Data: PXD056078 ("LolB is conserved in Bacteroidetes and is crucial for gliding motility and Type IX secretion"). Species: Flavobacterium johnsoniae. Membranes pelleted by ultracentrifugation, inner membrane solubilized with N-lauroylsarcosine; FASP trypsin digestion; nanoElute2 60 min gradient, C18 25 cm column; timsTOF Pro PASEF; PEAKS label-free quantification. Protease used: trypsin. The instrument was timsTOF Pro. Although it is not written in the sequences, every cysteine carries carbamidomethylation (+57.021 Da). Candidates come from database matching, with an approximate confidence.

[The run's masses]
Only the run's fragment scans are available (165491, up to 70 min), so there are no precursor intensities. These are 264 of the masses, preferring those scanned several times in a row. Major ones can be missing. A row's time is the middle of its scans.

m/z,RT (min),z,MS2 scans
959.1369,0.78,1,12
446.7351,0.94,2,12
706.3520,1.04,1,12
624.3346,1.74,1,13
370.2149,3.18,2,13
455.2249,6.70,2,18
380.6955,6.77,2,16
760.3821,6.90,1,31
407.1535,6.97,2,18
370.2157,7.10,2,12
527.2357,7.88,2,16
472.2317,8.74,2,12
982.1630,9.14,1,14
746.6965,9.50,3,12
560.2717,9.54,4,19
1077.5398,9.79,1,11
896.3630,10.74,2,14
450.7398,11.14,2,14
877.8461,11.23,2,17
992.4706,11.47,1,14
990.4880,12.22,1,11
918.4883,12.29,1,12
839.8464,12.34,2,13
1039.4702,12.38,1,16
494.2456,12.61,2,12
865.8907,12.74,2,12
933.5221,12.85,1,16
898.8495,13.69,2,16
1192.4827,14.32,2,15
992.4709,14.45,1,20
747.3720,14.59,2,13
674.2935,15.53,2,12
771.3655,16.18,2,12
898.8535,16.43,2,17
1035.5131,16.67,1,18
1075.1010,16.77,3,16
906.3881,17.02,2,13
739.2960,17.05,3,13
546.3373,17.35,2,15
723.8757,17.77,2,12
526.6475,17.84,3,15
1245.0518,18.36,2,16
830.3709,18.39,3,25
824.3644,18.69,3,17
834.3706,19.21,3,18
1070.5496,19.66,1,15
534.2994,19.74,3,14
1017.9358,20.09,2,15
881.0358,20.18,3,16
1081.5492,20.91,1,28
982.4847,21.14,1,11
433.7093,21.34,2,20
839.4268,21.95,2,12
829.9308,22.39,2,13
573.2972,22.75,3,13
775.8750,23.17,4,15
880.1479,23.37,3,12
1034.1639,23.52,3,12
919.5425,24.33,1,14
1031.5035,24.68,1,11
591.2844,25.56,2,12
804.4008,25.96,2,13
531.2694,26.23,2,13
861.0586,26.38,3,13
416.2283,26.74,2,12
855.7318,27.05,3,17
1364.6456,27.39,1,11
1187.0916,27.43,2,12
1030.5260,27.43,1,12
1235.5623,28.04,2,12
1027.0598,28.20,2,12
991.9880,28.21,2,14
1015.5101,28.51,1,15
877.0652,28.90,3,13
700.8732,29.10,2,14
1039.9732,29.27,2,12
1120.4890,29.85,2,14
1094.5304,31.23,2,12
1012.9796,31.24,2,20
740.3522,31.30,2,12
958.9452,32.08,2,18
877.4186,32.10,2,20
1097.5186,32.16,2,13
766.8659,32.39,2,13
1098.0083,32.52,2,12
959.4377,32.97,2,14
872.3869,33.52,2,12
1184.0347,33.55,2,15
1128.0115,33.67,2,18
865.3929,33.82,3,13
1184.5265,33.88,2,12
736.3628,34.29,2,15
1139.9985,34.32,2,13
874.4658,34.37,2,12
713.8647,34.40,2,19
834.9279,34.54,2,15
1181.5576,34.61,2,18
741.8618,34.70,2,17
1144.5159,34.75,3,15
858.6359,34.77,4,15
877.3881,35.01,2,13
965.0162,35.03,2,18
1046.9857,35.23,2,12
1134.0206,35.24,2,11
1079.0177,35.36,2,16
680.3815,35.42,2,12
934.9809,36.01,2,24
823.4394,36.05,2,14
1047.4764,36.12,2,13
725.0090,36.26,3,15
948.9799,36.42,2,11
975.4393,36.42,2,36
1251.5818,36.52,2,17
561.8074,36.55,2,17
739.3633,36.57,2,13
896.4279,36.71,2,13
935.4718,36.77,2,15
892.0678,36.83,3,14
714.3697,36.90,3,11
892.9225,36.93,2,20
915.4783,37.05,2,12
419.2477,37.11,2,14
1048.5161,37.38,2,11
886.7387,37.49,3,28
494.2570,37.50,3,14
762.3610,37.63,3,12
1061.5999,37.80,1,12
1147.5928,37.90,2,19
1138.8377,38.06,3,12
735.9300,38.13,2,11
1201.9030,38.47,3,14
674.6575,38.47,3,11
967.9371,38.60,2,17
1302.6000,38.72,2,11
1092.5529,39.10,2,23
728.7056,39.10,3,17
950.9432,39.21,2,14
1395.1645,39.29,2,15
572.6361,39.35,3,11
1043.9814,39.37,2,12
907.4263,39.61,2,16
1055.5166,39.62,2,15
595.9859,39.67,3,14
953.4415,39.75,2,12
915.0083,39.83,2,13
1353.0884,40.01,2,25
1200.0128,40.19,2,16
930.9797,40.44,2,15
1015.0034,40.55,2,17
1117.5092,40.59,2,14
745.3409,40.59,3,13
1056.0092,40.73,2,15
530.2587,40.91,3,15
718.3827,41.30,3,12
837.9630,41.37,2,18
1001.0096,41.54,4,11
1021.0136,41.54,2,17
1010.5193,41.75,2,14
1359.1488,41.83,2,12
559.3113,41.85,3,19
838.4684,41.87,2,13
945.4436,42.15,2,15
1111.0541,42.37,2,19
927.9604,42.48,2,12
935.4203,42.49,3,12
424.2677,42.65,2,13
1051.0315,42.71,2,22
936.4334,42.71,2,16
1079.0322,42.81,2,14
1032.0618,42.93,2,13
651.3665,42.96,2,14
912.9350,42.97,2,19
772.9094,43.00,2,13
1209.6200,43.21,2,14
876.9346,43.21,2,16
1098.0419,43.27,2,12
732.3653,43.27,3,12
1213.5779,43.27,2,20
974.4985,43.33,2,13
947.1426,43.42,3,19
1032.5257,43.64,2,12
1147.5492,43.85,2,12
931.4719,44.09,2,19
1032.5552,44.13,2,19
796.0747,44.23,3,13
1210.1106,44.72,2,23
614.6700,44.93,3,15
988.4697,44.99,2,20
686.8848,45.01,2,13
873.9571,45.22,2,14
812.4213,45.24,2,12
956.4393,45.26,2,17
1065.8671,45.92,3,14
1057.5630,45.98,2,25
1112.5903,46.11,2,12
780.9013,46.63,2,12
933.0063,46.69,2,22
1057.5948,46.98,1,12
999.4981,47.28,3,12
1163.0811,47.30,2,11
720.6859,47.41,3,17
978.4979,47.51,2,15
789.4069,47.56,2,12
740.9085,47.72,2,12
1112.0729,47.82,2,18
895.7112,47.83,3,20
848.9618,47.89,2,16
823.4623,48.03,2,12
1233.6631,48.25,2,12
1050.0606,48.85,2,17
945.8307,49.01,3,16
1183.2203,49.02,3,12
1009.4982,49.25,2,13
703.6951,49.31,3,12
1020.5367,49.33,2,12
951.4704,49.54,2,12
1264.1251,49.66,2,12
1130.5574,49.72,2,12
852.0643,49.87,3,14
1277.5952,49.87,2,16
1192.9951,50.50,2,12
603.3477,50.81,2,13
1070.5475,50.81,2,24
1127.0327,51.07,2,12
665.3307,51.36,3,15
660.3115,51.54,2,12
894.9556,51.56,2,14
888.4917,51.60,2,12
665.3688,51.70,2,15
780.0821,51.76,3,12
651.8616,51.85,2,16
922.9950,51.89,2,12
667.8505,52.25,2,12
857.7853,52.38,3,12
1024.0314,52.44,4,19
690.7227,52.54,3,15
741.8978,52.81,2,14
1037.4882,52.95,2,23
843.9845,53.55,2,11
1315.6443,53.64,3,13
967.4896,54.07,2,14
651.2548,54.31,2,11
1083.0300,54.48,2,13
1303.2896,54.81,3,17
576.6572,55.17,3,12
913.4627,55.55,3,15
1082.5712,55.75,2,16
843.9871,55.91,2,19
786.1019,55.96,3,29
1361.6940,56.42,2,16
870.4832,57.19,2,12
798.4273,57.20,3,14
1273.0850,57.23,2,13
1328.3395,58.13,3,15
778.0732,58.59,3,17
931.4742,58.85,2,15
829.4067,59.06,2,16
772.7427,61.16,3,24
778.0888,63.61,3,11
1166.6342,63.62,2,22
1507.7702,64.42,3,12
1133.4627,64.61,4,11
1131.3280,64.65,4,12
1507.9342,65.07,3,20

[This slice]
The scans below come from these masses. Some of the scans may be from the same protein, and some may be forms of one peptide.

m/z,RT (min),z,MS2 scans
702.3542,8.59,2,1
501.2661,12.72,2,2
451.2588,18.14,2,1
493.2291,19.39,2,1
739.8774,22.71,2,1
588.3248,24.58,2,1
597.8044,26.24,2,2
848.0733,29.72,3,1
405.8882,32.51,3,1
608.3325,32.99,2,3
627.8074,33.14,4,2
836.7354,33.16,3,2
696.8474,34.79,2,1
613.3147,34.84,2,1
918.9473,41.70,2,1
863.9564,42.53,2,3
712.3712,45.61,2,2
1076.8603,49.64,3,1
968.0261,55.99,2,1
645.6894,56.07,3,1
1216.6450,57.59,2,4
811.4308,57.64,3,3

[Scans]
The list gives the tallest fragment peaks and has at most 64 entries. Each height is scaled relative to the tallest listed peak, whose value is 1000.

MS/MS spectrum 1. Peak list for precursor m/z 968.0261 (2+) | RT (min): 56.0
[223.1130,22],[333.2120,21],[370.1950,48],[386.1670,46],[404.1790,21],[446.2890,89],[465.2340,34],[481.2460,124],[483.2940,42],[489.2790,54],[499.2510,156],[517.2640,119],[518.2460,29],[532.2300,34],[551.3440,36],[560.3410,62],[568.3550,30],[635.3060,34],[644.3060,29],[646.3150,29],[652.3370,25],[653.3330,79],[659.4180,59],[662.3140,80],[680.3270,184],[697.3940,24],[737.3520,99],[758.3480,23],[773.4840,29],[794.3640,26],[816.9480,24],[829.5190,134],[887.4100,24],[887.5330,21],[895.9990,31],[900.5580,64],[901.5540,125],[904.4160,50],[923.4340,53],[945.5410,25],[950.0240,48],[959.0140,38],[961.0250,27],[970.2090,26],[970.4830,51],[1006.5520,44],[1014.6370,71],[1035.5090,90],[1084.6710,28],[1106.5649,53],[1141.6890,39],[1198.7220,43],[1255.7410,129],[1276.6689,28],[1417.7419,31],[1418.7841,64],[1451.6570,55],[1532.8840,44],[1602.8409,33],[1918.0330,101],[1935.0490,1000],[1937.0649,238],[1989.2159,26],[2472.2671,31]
Candidate sequences: {"GSASTLYGGGAIAGLVNLVSK": 0.99}
From: TonB-dependent receptor, plug (Fjoh_3092, A5FFB9)
Peak identities:
| m/z | ion |
|---|---|
| 333.2120 | y3 |
| 386.1670 | b5-H2O |
| 404.1790 | b5 |
| 446.2890 | y4 |
| 465.2340 | internal STLY |
| 499.2510 | b6-H2O |
| 517.2640 | b6 |
| 560.3410 | y5 |
| 659.4180 | y6 |
| 662.3140 | b7-H2O |
| 680.3270 | b7 |
| 737.3520 | b8 |
| 794.3640 | b9 |
| 829.5190 | y8 |
| 895.9990 | y19^2 |
| 900.5580 | y9 |
| 904.4160 | b11-H2O |
| 959.0140 | prec-H2O^2 |
| 1035.5090 | b12 |
| 1084.6710 | y11 |
| 1106.5649 | b13 |
| 1141.6890 | y12 |
| 1198.7220 | y13 |
| 1255.7410 | y14 |
| 1276.6689 | b15 |
| 1418.7841 | y15 |
| 1602.8409 | b18 |
| 1935.0490 | prec |

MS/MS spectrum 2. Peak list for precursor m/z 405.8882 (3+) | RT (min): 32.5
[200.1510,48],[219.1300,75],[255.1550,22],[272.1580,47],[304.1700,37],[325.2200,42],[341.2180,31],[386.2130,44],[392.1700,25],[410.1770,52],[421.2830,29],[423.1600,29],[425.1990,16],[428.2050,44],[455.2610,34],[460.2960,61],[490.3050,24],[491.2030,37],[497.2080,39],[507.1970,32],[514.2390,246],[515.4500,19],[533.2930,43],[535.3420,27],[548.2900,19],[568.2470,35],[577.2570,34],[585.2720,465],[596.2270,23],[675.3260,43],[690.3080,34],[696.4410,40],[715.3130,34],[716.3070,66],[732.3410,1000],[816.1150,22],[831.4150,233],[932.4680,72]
Candidate sequences: {"IGLTVFASHDR": 0.99}
From: TonB-dependent receptor, plug (Fjoh_3092, A5FFB9)
Peak identities:
| m/z | ion |
|---|---|
| 410.1770 | y3-NH3 |
| 497.2080 | y4-NH3 |
| 514.2390 | y4 |
| 568.2470 | y5-NH3 |
| 585.2720 | y5 |
| 715.3130 | y6-NH3 |
| 732.3410 | y6 |
| 831.4150 | y7 |
| 932.4680 | y8 |

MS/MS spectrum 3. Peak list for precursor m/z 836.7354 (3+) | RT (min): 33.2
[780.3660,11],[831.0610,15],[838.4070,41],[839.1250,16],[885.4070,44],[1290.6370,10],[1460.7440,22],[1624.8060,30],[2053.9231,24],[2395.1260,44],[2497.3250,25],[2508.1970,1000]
Candidate sequences: {"IGGNIDYIKDENKYPDSYFEK": 0.60}
From: TonB-dependent receptor, plug (Fjoh_3092, A5FFB9), if the peptide is right
Peak identities:
| m/z | ion |
|---|---|
| 831.0610 | prec-NH3^3 |
| 885.4070 | y7 |
| 1460.7440 | b13 |
| 2053.9231 | y16 |
| 2395.1260 | y20 |
| 2508.1970 | prec |

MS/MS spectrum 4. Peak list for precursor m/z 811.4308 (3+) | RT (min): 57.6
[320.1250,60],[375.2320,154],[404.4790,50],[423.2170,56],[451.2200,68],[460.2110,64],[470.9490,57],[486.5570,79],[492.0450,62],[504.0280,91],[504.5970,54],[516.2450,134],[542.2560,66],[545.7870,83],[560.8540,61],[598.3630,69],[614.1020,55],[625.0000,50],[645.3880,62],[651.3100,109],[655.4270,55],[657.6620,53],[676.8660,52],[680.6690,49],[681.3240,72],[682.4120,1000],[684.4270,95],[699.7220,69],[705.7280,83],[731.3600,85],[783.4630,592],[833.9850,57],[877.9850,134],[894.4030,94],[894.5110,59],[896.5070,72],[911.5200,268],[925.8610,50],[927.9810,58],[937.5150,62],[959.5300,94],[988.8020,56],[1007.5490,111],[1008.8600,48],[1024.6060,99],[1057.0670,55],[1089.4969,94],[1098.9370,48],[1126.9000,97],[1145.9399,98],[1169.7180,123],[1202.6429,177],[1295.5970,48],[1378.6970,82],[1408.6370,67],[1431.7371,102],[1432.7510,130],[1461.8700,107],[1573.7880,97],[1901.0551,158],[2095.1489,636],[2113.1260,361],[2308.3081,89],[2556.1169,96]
Candidate sequences: {"DGFPVYSGASSGLGLLQTPPLDLK": 0.90}
From: TonB-dependent receptor, plug (Fjoh_3092, A5FFB9)
Peak identities:
| m/z | ion |
|---|---|
| 320.1250 | b3 |
| 516.2450 | b5 |
| 645.3880 | y12-H2O^2 |
| 682.4120 | y6 |
| 783.4630 | y7 |
| 833.9850 | y17^2 |
| 894.4030 | b9 |
| 894.5110 | y8-NH3 |
| 911.5200 | y8 |
| 1024.6060 | y9 |
| 1057.0670 | y21^2 |
| 1295.5970 | b14 |
| 2095.1489 | y21-H2O |
| 2113.1260 | y21 |

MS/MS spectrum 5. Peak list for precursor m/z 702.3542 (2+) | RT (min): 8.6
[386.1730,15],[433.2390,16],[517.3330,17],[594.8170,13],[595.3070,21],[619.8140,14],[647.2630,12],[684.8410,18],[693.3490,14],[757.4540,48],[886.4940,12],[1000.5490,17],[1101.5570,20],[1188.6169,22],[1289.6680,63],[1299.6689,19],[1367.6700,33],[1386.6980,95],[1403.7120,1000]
Candidate sequences: {"NTSTNEPVKGASAK": 0.90}
From: TonB-dependent receptor, plug (Fjoh_3092, A5FFB9)
Peak identities:
| m/z | ion |
|---|---|
| 433.2390 | y5 |
| 594.8170 | y12^2 |
| 647.2630 | b6 |
| 693.3490 | prec-H2O^2 |
| 757.4540 | y8 |
| 886.4940 | y9 |
| 1000.5490 | y10 |
| 1188.6169 | y12 |
| 1289.6680 | y13 |
| 1403.7120 | prec |

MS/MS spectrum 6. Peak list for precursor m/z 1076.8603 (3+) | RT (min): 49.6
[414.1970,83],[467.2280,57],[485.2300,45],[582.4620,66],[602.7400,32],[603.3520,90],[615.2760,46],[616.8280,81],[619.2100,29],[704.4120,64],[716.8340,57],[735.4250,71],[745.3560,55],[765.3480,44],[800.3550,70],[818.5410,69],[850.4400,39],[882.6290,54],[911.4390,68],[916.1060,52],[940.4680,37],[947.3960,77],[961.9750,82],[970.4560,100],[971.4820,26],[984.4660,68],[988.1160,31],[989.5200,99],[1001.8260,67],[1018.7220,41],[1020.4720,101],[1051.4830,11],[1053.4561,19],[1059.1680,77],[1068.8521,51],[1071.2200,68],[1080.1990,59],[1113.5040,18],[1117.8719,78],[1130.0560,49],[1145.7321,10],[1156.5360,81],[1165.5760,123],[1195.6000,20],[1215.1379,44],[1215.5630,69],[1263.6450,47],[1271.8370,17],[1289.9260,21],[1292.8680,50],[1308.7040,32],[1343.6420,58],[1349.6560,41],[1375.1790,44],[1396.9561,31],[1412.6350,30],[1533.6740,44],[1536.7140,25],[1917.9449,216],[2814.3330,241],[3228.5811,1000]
Candidate sequences: {"NGEIAEWVAGGNLYTDKFTENSQTAFPLR": 0.90}
From: TonB-dependent receptor, plug (Fjoh_3092, A5FFB9)
Peak identities:
| m/z | ion |
|---|---|
| 414.1970 | b4 |
| 467.2280 | b5-H2O |
| 485.2300 | b5 |
| 603.3520 | y5 |
| 704.4120 | y6 |
| 800.3550 | b7 |
| 970.4560 | b9 |
| 1130.0560 | y20^2 |
| 1165.5760 | y21^2 |
| 1263.6450 | y11 |
| 1917.9449 | y16 |

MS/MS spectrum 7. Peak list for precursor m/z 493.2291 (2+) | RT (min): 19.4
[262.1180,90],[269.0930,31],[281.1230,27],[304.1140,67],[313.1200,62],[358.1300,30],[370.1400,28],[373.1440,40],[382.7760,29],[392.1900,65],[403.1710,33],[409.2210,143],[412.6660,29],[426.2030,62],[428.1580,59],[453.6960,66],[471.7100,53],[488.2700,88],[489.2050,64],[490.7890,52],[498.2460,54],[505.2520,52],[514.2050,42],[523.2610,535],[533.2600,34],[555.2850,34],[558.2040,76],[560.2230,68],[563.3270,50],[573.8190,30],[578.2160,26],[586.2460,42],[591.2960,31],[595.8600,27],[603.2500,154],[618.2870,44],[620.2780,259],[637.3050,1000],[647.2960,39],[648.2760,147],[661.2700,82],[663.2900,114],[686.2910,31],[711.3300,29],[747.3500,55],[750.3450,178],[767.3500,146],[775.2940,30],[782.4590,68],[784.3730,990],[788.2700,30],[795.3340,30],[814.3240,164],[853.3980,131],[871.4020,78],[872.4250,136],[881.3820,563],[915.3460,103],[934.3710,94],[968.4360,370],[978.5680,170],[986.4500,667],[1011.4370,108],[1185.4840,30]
Candidate sequences: {"NSFNNFSR": 0.99}
From: TonB-dependent receptor, plug (Fjoh_3092, A5FFB9)
Peak identities:
| m/z | ion |
|---|---|
| 262.1180 | internal FN |
| 392.1900 | y3-NH3 |
| 409.2210 | y3 |
| 505.2520 | y4-H2O |
| 523.2610 | y4 |
| 620.2780 | y5-NH3 |
| 637.3050 | y5 |
| 767.3500 | y6-NH3 |
| 784.3730 | y6 |
| 853.3980 | y7-H2O |
| 871.4020 | y7 |

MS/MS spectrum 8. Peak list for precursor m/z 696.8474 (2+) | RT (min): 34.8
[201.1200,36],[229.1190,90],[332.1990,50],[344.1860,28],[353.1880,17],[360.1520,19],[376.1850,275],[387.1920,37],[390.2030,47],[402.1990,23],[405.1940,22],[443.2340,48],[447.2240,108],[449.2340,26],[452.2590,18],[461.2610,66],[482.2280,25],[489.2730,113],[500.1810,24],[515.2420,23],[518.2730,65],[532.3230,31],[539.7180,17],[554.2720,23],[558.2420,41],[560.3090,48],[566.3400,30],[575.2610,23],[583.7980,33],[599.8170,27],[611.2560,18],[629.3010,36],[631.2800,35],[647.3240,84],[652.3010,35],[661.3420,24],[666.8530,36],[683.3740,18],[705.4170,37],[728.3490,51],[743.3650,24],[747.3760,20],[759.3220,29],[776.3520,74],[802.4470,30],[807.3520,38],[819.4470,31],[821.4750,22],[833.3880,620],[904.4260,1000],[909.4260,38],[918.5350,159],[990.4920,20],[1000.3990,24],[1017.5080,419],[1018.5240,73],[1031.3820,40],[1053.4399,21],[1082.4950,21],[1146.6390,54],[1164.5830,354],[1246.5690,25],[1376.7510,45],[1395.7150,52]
Candidate sequences: {"VEFIAGEELEEK": 0.99}
From: TonB-dependent receptor, plug (Fjoh_3092, A5FFB9)
Peak identities:
| m/z | ion |
|---|---|
| 201.1200 | a2 |
| 229.1190 | b2 |
| 332.1990 | internal FIA |
| 376.1850 | b3 |
| 387.1920 | y3-H2O |
| 390.2030 | internal EFI |
| 405.1940 | y3 |
| 489.2730 | b4 |
| 518.2730 | y4 |
| 560.3090 | b5 |
| 647.3240 | y5 |
| 728.3490 | b7-H2O |
| 776.3520 | y6 |
| 833.3880 | y7 |
| 904.4260 | y8 |
| 1017.5080 | y9 |
| 1164.5830 | y10 |
| 1246.5690 | b11 |

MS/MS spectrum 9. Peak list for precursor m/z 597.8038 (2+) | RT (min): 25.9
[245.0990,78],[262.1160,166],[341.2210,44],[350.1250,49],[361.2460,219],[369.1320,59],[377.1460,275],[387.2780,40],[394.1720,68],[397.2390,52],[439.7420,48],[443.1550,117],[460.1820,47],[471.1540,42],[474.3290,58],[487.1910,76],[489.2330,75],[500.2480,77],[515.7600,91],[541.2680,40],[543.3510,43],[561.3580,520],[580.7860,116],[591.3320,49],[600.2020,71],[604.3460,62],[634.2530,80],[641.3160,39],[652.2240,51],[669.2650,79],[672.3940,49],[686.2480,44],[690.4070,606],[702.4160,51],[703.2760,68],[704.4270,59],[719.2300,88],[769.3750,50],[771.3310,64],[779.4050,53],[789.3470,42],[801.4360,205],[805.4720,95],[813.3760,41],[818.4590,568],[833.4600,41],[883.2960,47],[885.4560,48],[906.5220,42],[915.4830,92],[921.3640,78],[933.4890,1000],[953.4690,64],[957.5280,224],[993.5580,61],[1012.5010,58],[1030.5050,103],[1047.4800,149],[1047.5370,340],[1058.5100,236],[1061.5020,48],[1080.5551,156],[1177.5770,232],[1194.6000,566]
Candidate sequences: {"FNDQESITIK": 0.99}
From: TonB-dependent receptor, plug (Fjoh_3092, A5FFB9)
Peak identities:
| m/z | ion |
|---|---|
| 262.1160 | b2 |
| 361.2460 | y3 |
| 377.1460 | b3 |
| 474.3290 | y4 |
| 487.1910 | b4-H2O |
| 515.7600 | y9-NH3^2 |
| 543.3510 | y5-H2O |
| 561.3580 | y5 |
| 634.2530 | b5 |
| 672.3940 | y6-H2O |
| 690.4070 | y6 |
| 703.2760 | b6-H2O |
| 801.4360 | y7-NH3 |
| 818.4590 | y7 |
| 915.4830 | y8-H2O |
| 933.4890 | y8 |
| 1030.5050 | y9-NH3 |
| 1047.5370 | y9 |
| 1194.6000 | prec |

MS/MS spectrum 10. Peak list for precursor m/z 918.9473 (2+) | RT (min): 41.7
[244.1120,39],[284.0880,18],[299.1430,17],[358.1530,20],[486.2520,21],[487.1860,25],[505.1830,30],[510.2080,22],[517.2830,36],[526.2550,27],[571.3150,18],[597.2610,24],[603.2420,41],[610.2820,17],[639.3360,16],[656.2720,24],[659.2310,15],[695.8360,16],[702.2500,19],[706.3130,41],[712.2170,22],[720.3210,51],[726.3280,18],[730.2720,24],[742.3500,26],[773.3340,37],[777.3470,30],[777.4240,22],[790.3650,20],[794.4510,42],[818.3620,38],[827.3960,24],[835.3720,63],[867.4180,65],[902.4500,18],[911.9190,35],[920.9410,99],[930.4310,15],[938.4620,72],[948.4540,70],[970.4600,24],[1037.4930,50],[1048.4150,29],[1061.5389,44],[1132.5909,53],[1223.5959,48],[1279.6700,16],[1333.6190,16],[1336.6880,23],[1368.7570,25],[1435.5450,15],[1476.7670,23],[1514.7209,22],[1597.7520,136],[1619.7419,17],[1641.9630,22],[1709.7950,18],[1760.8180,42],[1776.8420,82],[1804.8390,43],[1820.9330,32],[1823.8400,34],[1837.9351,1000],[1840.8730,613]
Candidate sequences: {"NGEIAEWVAGGNLYTDK": 0.90}
From: TonB-dependent receptor, plug (Fjoh_3092, A5FFB9)
Peak identities:
| m/z | ion |
|---|---|
| 284.0880 | b3-NH3 |
| 526.2550 | y4 |
| 597.2610 | b6-NH3 |
| 639.3360 | y5 |
| 867.4180 | y8 |
| 938.4620 | y9 |
| 970.4600 | b9 |
| 1223.5959 | y11 |

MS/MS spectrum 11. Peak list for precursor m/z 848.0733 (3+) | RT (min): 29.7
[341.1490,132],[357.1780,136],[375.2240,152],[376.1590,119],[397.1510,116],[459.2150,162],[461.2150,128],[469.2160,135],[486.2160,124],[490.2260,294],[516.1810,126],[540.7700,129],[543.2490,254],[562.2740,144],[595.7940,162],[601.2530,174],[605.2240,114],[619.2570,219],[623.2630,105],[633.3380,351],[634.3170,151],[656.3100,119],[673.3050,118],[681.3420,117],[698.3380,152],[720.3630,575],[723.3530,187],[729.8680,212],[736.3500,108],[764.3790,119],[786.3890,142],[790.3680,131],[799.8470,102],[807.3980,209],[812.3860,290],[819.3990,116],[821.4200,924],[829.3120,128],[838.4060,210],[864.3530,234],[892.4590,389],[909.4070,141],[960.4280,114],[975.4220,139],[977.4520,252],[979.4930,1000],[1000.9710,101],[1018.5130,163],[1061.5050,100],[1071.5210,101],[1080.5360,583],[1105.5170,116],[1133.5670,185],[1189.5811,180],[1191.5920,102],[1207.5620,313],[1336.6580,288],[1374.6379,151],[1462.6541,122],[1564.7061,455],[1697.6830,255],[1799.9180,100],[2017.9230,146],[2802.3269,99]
Candidate sequences: {"MMLNESTGIQTQQTSATSGNSSIR": 0.90}
From: TonB-dependent receptor, plug (Fjoh_3092, A5FFB9)
Peak identities:
| m/z | ion |
|---|---|
| 357.1780 | internal LNE |
| 490.2260 | b4 |
| 540.7700 | y11^2 |
| 595.7940 | y12-H2O^2 |
| 601.2530 | b5-H2O |
| 619.2570 | b5 |
| 633.3380 | y6 |
| 720.3630 | y7 |
| 821.4200 | y8 |
| 864.3530 | b8 |
| 892.4590 | y9 |
| 960.4280 | b9-NH3 |
| 977.4520 | b9 |
| 979.4930 | y10 |
| 1080.5360 | y11 |
| 1105.5170 | b10 |
| 1191.5920 | y12-NH3 |
| 1336.6580 | y13 |
| 1462.6541 | b13 |

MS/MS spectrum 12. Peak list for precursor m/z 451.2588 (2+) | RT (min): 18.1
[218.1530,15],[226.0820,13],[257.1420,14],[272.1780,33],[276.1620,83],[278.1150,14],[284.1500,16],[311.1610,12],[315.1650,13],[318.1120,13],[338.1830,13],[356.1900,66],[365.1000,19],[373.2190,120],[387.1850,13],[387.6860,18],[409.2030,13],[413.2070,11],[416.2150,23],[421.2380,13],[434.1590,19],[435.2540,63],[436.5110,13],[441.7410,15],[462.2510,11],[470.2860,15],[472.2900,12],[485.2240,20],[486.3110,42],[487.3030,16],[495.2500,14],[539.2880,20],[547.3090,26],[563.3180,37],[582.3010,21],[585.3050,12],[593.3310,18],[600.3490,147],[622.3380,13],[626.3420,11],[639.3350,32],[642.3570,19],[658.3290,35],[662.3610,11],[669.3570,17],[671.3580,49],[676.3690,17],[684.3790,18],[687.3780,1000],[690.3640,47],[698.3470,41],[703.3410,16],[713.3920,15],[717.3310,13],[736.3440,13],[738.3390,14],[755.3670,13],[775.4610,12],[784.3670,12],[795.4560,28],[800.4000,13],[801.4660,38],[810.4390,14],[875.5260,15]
Candidate sequences: {"TISNIPTR": 0.99}
From: TonB-dependent receptor, plug (Fjoh_3092, A5FFB9)
Peak identities:
| m/z | ion |
|---|---|
| 276.1620 | y2 |
| 315.1650 | internal ISN |
| 356.1900 | y3-NH3 |
| 373.2190 | y3 |
| 416.2150 | b4 |
| 486.3110 | y4 |
| 600.3490 | y5 |
| 626.3420 | b6 |
| 669.3570 | y6-H2O |
| 687.3780 | y6 |

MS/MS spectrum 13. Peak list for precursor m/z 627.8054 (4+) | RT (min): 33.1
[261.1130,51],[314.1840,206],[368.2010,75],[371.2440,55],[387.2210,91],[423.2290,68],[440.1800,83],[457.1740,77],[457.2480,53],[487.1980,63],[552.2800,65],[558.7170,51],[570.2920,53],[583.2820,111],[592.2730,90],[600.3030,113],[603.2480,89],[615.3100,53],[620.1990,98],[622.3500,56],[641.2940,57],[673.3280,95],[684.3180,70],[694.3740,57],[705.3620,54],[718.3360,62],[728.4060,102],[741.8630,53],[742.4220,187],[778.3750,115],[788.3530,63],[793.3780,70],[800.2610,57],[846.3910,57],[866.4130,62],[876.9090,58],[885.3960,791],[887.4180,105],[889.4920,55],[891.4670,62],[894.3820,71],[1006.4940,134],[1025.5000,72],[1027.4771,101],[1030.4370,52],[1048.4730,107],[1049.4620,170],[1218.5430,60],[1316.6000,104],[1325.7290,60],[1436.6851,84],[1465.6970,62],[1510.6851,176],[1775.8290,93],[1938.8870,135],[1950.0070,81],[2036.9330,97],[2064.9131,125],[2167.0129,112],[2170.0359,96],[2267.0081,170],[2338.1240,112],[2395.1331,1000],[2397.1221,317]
Candidate sequences: {"IGGNIDYIKDENKYPDSYFEK": 0.99}
From: TonB-dependent receptor, plug (Fjoh_3092, A5FFB9)
Peak identities:
| m/z | ion |
|---|---|
| 423.2290 | y3 |
| 552.2800 | b6-H2O |
| 570.2920 | b6 |
| 673.3280 | y5 |
| 788.3530 | y6 |
| 885.3960 | y7 |
| 1027.4771 | y16^2 |
| 1030.4370 | y8-H2O |
| 1048.4730 | y8 |
| 1775.8290 | y14 |
| 1938.8870 | y15 |
| 2036.9330 | y16-NH3 |
| 2167.0129 | y17 |
| 2338.1240 | y19 |
| 2395.1331 | y20 |

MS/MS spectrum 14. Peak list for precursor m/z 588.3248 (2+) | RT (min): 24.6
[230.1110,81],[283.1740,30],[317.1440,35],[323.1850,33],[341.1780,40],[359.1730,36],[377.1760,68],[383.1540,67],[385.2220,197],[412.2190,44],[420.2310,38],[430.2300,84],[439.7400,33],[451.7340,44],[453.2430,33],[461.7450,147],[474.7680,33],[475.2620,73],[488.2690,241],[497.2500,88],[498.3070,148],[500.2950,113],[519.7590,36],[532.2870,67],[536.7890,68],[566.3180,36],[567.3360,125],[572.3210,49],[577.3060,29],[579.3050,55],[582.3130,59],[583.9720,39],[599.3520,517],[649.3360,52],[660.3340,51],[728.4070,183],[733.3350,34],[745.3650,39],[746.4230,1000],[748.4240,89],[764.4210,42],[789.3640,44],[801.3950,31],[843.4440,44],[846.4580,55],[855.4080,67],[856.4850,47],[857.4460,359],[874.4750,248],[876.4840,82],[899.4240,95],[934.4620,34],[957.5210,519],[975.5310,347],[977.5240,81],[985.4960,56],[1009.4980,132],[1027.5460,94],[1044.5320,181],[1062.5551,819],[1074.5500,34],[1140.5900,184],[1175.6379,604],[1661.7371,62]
Candidate sequences: {"ISTQFTLTHK": 0.99}
From: TonB-dependent receptor, plug (Fjoh_3092, A5FFB9)
Peak identities:
| m/z | ion |
|---|---|
| 385.2220 | y3 |
| 412.2190 | b4-H2O |
| 430.2300 | b4 |
| 488.2690 | y8^2 |
| 498.3070 | y4 |
| 577.3060 | b5 |
| 599.3520 | y5 |
| 660.3340 | b6-H2O |
| 728.4070 | y6-H2O |
| 746.4230 | y6 |
| 857.4460 | y7-NH3 |
| 874.4750 | y7 |
| 957.5210 | y8-H2O |
| 975.5310 | y8 |
| 1062.5551 | y9 |

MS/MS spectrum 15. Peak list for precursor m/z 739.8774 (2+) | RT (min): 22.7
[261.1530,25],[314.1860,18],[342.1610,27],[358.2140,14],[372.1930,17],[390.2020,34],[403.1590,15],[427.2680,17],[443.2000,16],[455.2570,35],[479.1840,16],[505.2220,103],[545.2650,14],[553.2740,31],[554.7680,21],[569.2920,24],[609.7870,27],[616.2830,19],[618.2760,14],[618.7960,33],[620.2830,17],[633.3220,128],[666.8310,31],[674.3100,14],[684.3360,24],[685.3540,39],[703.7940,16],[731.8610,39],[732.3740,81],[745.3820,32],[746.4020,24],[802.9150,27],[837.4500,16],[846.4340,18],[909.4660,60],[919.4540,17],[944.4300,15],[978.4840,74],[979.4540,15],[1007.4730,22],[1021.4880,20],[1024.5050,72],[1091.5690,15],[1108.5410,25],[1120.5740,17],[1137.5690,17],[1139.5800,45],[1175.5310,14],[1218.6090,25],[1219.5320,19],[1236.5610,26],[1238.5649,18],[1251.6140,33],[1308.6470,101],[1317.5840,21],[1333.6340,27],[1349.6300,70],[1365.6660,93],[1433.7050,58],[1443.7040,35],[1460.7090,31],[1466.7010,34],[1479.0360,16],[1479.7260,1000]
Relative to scan 13, this peptide measures about 1029.45 Da lighter. Moved by the same mass: scan 13's y17 to 1137.5690 (y9 here), y19 to 1308.6470 (y11 here), y20 to 1365.6660 (y12 here).
Candidate sequences: {"IGGNIDYIKDENK": 0.99}
From: TonB-dependent receptor, plug (Fjoh_3092, A5FFB9)
Peak identities:
| m/z | ion |
|---|---|
| 261.1530 | y2 |
| 372.1930 | y3-H2O |
| 390.2020 | y3 |
| 427.2680 | a5 |
| 455.2570 | b5 |
| 505.2220 | y4 |
| 569.2920 | y9^2 |
| 616.2830 | y5-NH3 |
| 633.3220 | y5 |
| 666.8310 | b12^2 |
| 746.4020 | y6 |
| 846.4340 | b8 |
| 909.4660 | y7 |
| 1007.4730 | y8-NH3 |
| 1024.5050 | y8 |
| 1120.5740 | y9-NH3 |
| 1137.5690 | y9 |
| 1218.6090 | b11 |
| 1251.6140 | y10 |
| 1308.6470 | y11 |
| 1365.6660 | y12 |

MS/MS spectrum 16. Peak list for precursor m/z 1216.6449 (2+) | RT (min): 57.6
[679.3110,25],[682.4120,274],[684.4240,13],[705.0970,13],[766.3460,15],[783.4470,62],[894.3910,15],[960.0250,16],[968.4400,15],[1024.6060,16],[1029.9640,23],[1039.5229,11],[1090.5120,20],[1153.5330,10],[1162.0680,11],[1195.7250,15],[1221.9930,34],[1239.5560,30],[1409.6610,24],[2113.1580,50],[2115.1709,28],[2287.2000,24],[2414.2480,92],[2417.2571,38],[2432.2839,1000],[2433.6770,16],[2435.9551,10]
The same neutral mass as scan 4, at another charge and at about the same time. Shared peaks include that scan's b9, y6, y7, y9 and y21.
Candidate sequences: {"DGFPVYSGASSGLGLLQTPPLDLK": 0.90}
From: TonB-dependent receptor, plug (Fjoh_3092, A5FFB9)
Peak identities:
| m/z | ion |
|---|---|
| 679.3110 | b6 |
| 682.4120 | y6 |
| 766.3460 | b7 |
| 783.4470 | y7 |
| 894.3910 | b9 |
| 1024.6060 | y9 |
| 2113.1580 | y21 |
| 2432.2839 | prec |

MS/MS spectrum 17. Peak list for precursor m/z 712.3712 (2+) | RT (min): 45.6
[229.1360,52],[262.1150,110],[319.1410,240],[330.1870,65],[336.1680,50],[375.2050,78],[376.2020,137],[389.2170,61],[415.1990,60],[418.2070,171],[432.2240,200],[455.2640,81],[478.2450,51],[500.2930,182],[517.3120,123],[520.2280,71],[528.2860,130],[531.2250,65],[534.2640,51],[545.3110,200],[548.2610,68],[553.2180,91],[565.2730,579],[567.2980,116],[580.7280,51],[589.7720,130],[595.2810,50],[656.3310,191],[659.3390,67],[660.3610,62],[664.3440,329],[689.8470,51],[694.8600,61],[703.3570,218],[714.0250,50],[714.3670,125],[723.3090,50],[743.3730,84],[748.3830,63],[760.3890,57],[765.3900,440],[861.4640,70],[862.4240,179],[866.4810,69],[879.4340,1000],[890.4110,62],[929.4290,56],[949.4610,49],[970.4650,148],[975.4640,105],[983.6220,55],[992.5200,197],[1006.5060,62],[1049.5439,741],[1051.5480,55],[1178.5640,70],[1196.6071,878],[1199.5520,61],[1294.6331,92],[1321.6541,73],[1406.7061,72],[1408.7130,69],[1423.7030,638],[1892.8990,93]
Candidate sequences: {"LNFGINTVFENR": 0.98}
From: TonB-dependent receptor, plug (Fjoh_3092, A5FFB9)
Peak identities:
| m/z | ion |
|---|---|
| 319.1410 | internal NFG |
| 375.2050 | b3 |
| 415.1990 | b4-NH3 |
| 418.2070 | y3 |
| 432.2240 | b4 |
| 517.3120 | a5 |
| 528.2860 | b5-NH3 |
| 545.3110 | b5 |
| 565.2730 | y4 |
| 664.3440 | y5 |
| 703.3570 | prec-H2O^2 |
| 743.3730 | b7-NH3 |
| 760.3890 | b7 |
| 765.3900 | y6 |
| 879.4340 | y7 |
| 992.5200 | y8 |
| 1049.5439 | y9 |
| 1196.6071 | y10 |

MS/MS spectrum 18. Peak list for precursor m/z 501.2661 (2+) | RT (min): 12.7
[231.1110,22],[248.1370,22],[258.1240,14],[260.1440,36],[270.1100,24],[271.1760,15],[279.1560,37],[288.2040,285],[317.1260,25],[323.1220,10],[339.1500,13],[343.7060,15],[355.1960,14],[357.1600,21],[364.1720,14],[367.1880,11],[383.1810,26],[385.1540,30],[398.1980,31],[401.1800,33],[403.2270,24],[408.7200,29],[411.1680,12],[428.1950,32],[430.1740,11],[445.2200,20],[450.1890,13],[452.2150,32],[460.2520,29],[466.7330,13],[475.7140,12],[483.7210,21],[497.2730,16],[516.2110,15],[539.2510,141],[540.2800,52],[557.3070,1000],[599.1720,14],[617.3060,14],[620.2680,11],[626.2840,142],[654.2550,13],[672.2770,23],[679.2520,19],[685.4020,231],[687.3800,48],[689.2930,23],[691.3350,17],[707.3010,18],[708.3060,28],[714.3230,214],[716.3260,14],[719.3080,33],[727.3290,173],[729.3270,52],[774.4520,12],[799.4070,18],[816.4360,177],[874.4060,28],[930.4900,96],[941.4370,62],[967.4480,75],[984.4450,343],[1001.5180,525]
Candidate sequences: {"ANMKPGDIR": 0.99}
From: TonB-dependent receptor, plug (Fjoh_3092, A5FFB9)
Peak identities:
| m/z | ion |
|---|---|
| 260.1440 | internal MK |
| 270.1100 | internal PGD |
| 271.1760 | y2-NH3 |
| 279.1560 | y5^2 |
| 288.2040 | y2 |
| 317.1260 | b3 |
| 403.2270 | y3 |
| 408.7200 | y7^2 |
| 428.1950 | b4-NH3 |
| 445.2200 | b4 |
| 460.2520 | y4 |
| 540.2800 | y5-NH3 |
| 557.3070 | y5 |
| 685.4020 | y6 |
| 714.3230 | b7 |
| 799.4070 | y7-NH3 |
| 816.4360 | y7 |
| 930.4900 | y8 |
| 1001.5180 | prec |
Probable second peptide in the scan: QFTSSSSMK, 2+, precursor 501.73. Ions: y4 452.2150, y5 539.2510, y6 626.2840, y7 727.3290

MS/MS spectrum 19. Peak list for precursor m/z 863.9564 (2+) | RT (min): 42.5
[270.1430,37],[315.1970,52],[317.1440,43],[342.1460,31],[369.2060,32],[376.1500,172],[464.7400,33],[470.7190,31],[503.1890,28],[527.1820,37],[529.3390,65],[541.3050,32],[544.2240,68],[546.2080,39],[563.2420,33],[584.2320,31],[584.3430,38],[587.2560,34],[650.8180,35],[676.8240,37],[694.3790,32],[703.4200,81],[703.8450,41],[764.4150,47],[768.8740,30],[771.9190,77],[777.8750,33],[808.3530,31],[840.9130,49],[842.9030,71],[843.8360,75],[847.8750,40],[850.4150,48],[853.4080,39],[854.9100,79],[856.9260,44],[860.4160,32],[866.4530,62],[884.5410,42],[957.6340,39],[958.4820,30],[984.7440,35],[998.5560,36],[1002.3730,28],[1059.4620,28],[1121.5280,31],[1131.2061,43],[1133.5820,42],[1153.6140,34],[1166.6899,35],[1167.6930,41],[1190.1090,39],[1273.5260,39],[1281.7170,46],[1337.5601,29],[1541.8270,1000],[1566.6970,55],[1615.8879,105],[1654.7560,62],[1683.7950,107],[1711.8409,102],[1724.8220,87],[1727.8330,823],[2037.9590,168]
Candidate sequences: {"NAPYDPADIQLTAIPK": 0.90}
From: TonB-dependent receptor, plug (Fjoh_3092, A5FFB9)
Peak identities:
| m/z | ion |
|---|---|
| 376.1500 | internal PYD |
| 529.3390 | y5 |
| 1166.6899 | y11 |
| 1167.6930 | y11+i |
| 1281.7170 | y12 |
| 1541.8270 | y14 |

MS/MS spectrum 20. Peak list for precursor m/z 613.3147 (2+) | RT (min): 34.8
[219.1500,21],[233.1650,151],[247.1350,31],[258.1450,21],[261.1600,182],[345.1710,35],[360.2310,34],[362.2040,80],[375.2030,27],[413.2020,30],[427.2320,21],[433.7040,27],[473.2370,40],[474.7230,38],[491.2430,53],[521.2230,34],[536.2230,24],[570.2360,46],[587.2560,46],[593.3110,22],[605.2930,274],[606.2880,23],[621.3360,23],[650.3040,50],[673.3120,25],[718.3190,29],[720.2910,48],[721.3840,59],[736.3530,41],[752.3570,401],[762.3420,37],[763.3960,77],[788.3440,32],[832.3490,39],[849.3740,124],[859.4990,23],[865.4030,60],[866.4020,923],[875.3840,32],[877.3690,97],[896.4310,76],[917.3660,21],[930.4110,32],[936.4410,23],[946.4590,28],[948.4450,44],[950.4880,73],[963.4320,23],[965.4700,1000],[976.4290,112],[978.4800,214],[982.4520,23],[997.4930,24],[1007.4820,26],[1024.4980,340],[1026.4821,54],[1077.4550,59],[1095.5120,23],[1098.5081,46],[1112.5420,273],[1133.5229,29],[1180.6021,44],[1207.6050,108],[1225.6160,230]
Candidate sequences: {"LFVNFNENTK": 0.99}
From: TonB-dependent receptor, plug (Fjoh_3092, A5FFB9)
Peak identities:
| m/z | ion |
|---|---|
| 233.1650 | a2 |
| 261.1600 | b2 |
| 345.1710 | y3-NH3 |
| 360.2310 | b3 |
| 362.2040 | y3 |
| 433.7040 | y7^2 |
| 473.2370 | y4-H2O |
| 474.7230 | y8-NH3^2 |
| 491.2430 | y4 |
| 605.2930 | y5 |
| 621.3360 | b5 |
| 752.3570 | y6 |
| 849.3740 | y7-NH3 |
| 866.4020 | y7 |
| 948.4450 | y8-NH3 |
| 965.4700 | y8 |
| 978.4800 | b8 |
| 1095.5120 | y9-NH3 |
| 1112.5420 | y9 |
| 1225.6160 | prec |

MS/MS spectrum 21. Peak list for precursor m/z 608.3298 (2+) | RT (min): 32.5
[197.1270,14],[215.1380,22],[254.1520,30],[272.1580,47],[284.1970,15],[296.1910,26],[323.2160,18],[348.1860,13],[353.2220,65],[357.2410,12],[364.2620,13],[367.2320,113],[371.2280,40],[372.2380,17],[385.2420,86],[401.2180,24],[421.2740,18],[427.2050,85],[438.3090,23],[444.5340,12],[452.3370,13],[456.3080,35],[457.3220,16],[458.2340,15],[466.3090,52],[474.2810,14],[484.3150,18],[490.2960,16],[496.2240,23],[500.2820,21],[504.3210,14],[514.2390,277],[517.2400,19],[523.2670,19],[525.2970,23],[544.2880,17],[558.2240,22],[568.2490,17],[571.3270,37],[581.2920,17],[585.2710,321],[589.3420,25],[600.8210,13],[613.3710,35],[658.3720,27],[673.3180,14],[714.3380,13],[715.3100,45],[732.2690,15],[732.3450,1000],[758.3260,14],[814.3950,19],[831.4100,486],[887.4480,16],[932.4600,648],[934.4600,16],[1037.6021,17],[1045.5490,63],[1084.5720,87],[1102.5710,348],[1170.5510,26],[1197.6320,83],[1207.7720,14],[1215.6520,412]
The same neutral mass as scan 2, in a different charge state and at about the same time. Shared peaks include that scan's y4, y5, y6, y7 and y8.
Candidate sequences: {"IGLTVFASHDR": 0.99}
From: TonB-dependent receptor, plug (Fjoh_3092, A5FFB9)
Peak identities:
| m/z | ion |
|---|---|
| 197.1270 | internal LT-H2O |
| 215.1380 | internal LT |
| 284.1970 | b3 |
| 367.2320 | b4-H2O |
| 371.2280 | internal GLTV |
| 385.2420 | b4 |
| 427.2050 | y3 |
| 466.3090 | b5-H2O |
| 484.3150 | b5 |
| 496.2240 | y4-H2O |
| 514.2390 | y4 |
| 523.2670 | y9^2 |
| 568.2490 | y5-NH3 |
| 585.2710 | y5 |
| 613.3710 | b6-H2O |
| 714.3380 | y6-H2O |
| 715.3100 | y6-NH3 |
| 732.3450 | y6 |
| 814.3950 | y7-NH3 |
| 831.4100 | y7 |
| 932.4600 | y8 |
| 1045.5490 | y9 |
| 1084.5720 | y10-H2O |
| 1102.5710 | y10 |
| 1215.6520 | prec |

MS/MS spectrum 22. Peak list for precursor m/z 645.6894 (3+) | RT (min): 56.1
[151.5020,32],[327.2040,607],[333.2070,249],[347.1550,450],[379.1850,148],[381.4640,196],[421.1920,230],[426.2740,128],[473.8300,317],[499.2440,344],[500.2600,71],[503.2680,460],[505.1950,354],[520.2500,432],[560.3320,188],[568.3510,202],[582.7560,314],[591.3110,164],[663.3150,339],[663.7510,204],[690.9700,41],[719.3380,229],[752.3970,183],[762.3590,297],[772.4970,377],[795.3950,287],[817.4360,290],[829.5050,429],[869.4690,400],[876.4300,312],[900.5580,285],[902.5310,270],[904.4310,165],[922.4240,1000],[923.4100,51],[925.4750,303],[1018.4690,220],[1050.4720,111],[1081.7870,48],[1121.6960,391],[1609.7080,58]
The same neutral mass as scan 1, in a different charge state and at about the same time. The peaks in common include that scan's y3, y5, y8 and y9.
Candidate sequences: {"GSASTLYGGGAIAGLVNLVSK": 0.90}
From: TonB-dependent receptor, plug (Fjoh_3092, A5FFB9)
Peak identities:
| m/z | ion |
|---|---|
| 333.2070 | y3 |
| 347.1550 | internal SAST |
| 499.2440 | b6-H2O |
| 560.3320 | y5 |
| 719.3380 | b8-H2O |
| 772.4970 | y7 |
| 829.5050 | y8 |
| 900.5580 | y9 |
| 904.4310 | b11-H2O |
| 922.4240 | b11 |

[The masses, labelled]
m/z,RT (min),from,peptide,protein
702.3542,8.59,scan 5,NTSTNEPVKGASAK,"TonB-dependent receptor, plug (A5FFB9)"
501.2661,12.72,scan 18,ANMKPGDIR,"TonB-dependent receptor, plug (A5FFB9)"
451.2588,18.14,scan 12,TISNIPTR,"TonB-dependent receptor, plug (A5FFB9)"
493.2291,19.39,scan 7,NSFNNFSR,"TonB-dependent receptor, plug (A5FFB9)"
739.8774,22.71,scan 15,IGGNIDYIKDENK,"TonB-dependent receptor, plug (A5FFB9)"
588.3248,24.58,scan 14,ISTQFTLTHK,"TonB-dependent receptor, plug (A5FFB9)"
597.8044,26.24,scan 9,FNDQESITIK,"TonB-dependent receptor, plug (A5FFB9)"
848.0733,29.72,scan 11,MMLNESTGIQTQQTSATSGNSSIR,"TonB-dependent receptor, plug (A5FFB9)"
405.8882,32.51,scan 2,IGLTVFASHDR,"TonB-dependent receptor, plug (A5FFB9)"
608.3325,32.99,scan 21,IGLTVFASHDR,"TonB-dependent receptor, plug (A5FFB9)"
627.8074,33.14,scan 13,IGGNIDYIKDENKYPDSYFEK,"TonB-dependent receptor, plug (A5FFB9)"
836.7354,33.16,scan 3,IGGNIDYIKDENKYPDSYFEK (uncertain),"TonB-dependent receptor, plug (A5FFB9), if the peptide is right"
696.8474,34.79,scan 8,VEFIAGEELEEK,"TonB-dependent receptor, plug (A5FFB9)"
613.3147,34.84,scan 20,LFVNFNENTK,"TonB-dependent receptor, plug (A5FFB9)"
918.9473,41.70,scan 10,NGEIAEWVAGGNLYTDK,"TonB-dependent receptor, plug (A5FFB9)"
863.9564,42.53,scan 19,NAPYDPADIQLTAIPK,"TonB-dependent receptor, plug (A5FFB9)"
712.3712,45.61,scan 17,LNFGINTVFENR,"TonB-dependent receptor, plug (A5FFB9)"
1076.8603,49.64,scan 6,NGEIAEWVAGGNLYTDKFTENSQTAFPLR,"TonB-dependent receptor, plug (A5FFB9)"
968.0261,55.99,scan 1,GSASTLYGGGAIAGLVNLVSK,"TonB-dependent receptor, plug (A5FFB9)"
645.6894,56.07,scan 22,GSASTLYGGGAIAGLVNLVSK,"TonB-dependent receptor, plug (A5FFB9)"
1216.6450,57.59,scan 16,DGFPVYSGASSGLGLLQTPPLDLK,"TonB-dependent receptor, plug (A5FFB9)"
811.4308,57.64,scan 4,DGFPVYSGASSGLGLLQTPPLDLK,"TonB-dependent receptor, plug (A5FFB9)"

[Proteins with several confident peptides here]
- Scans 1, 2, 4, 5, 6, 7, 8, 9, 10, 11, 12, 13, 14, 15, 16, 17, 18, 19, 20, 21 and 22: 18 peptides of TonB-dependent receptor, plug (Fjoh_3092, A5FFB9). These scans cover residues 29-42, 121-173, 187-210, 217-237, 270-296, 306-348, 354-381 and 406-434 of its 726 residues. Scan 3 may belong here too.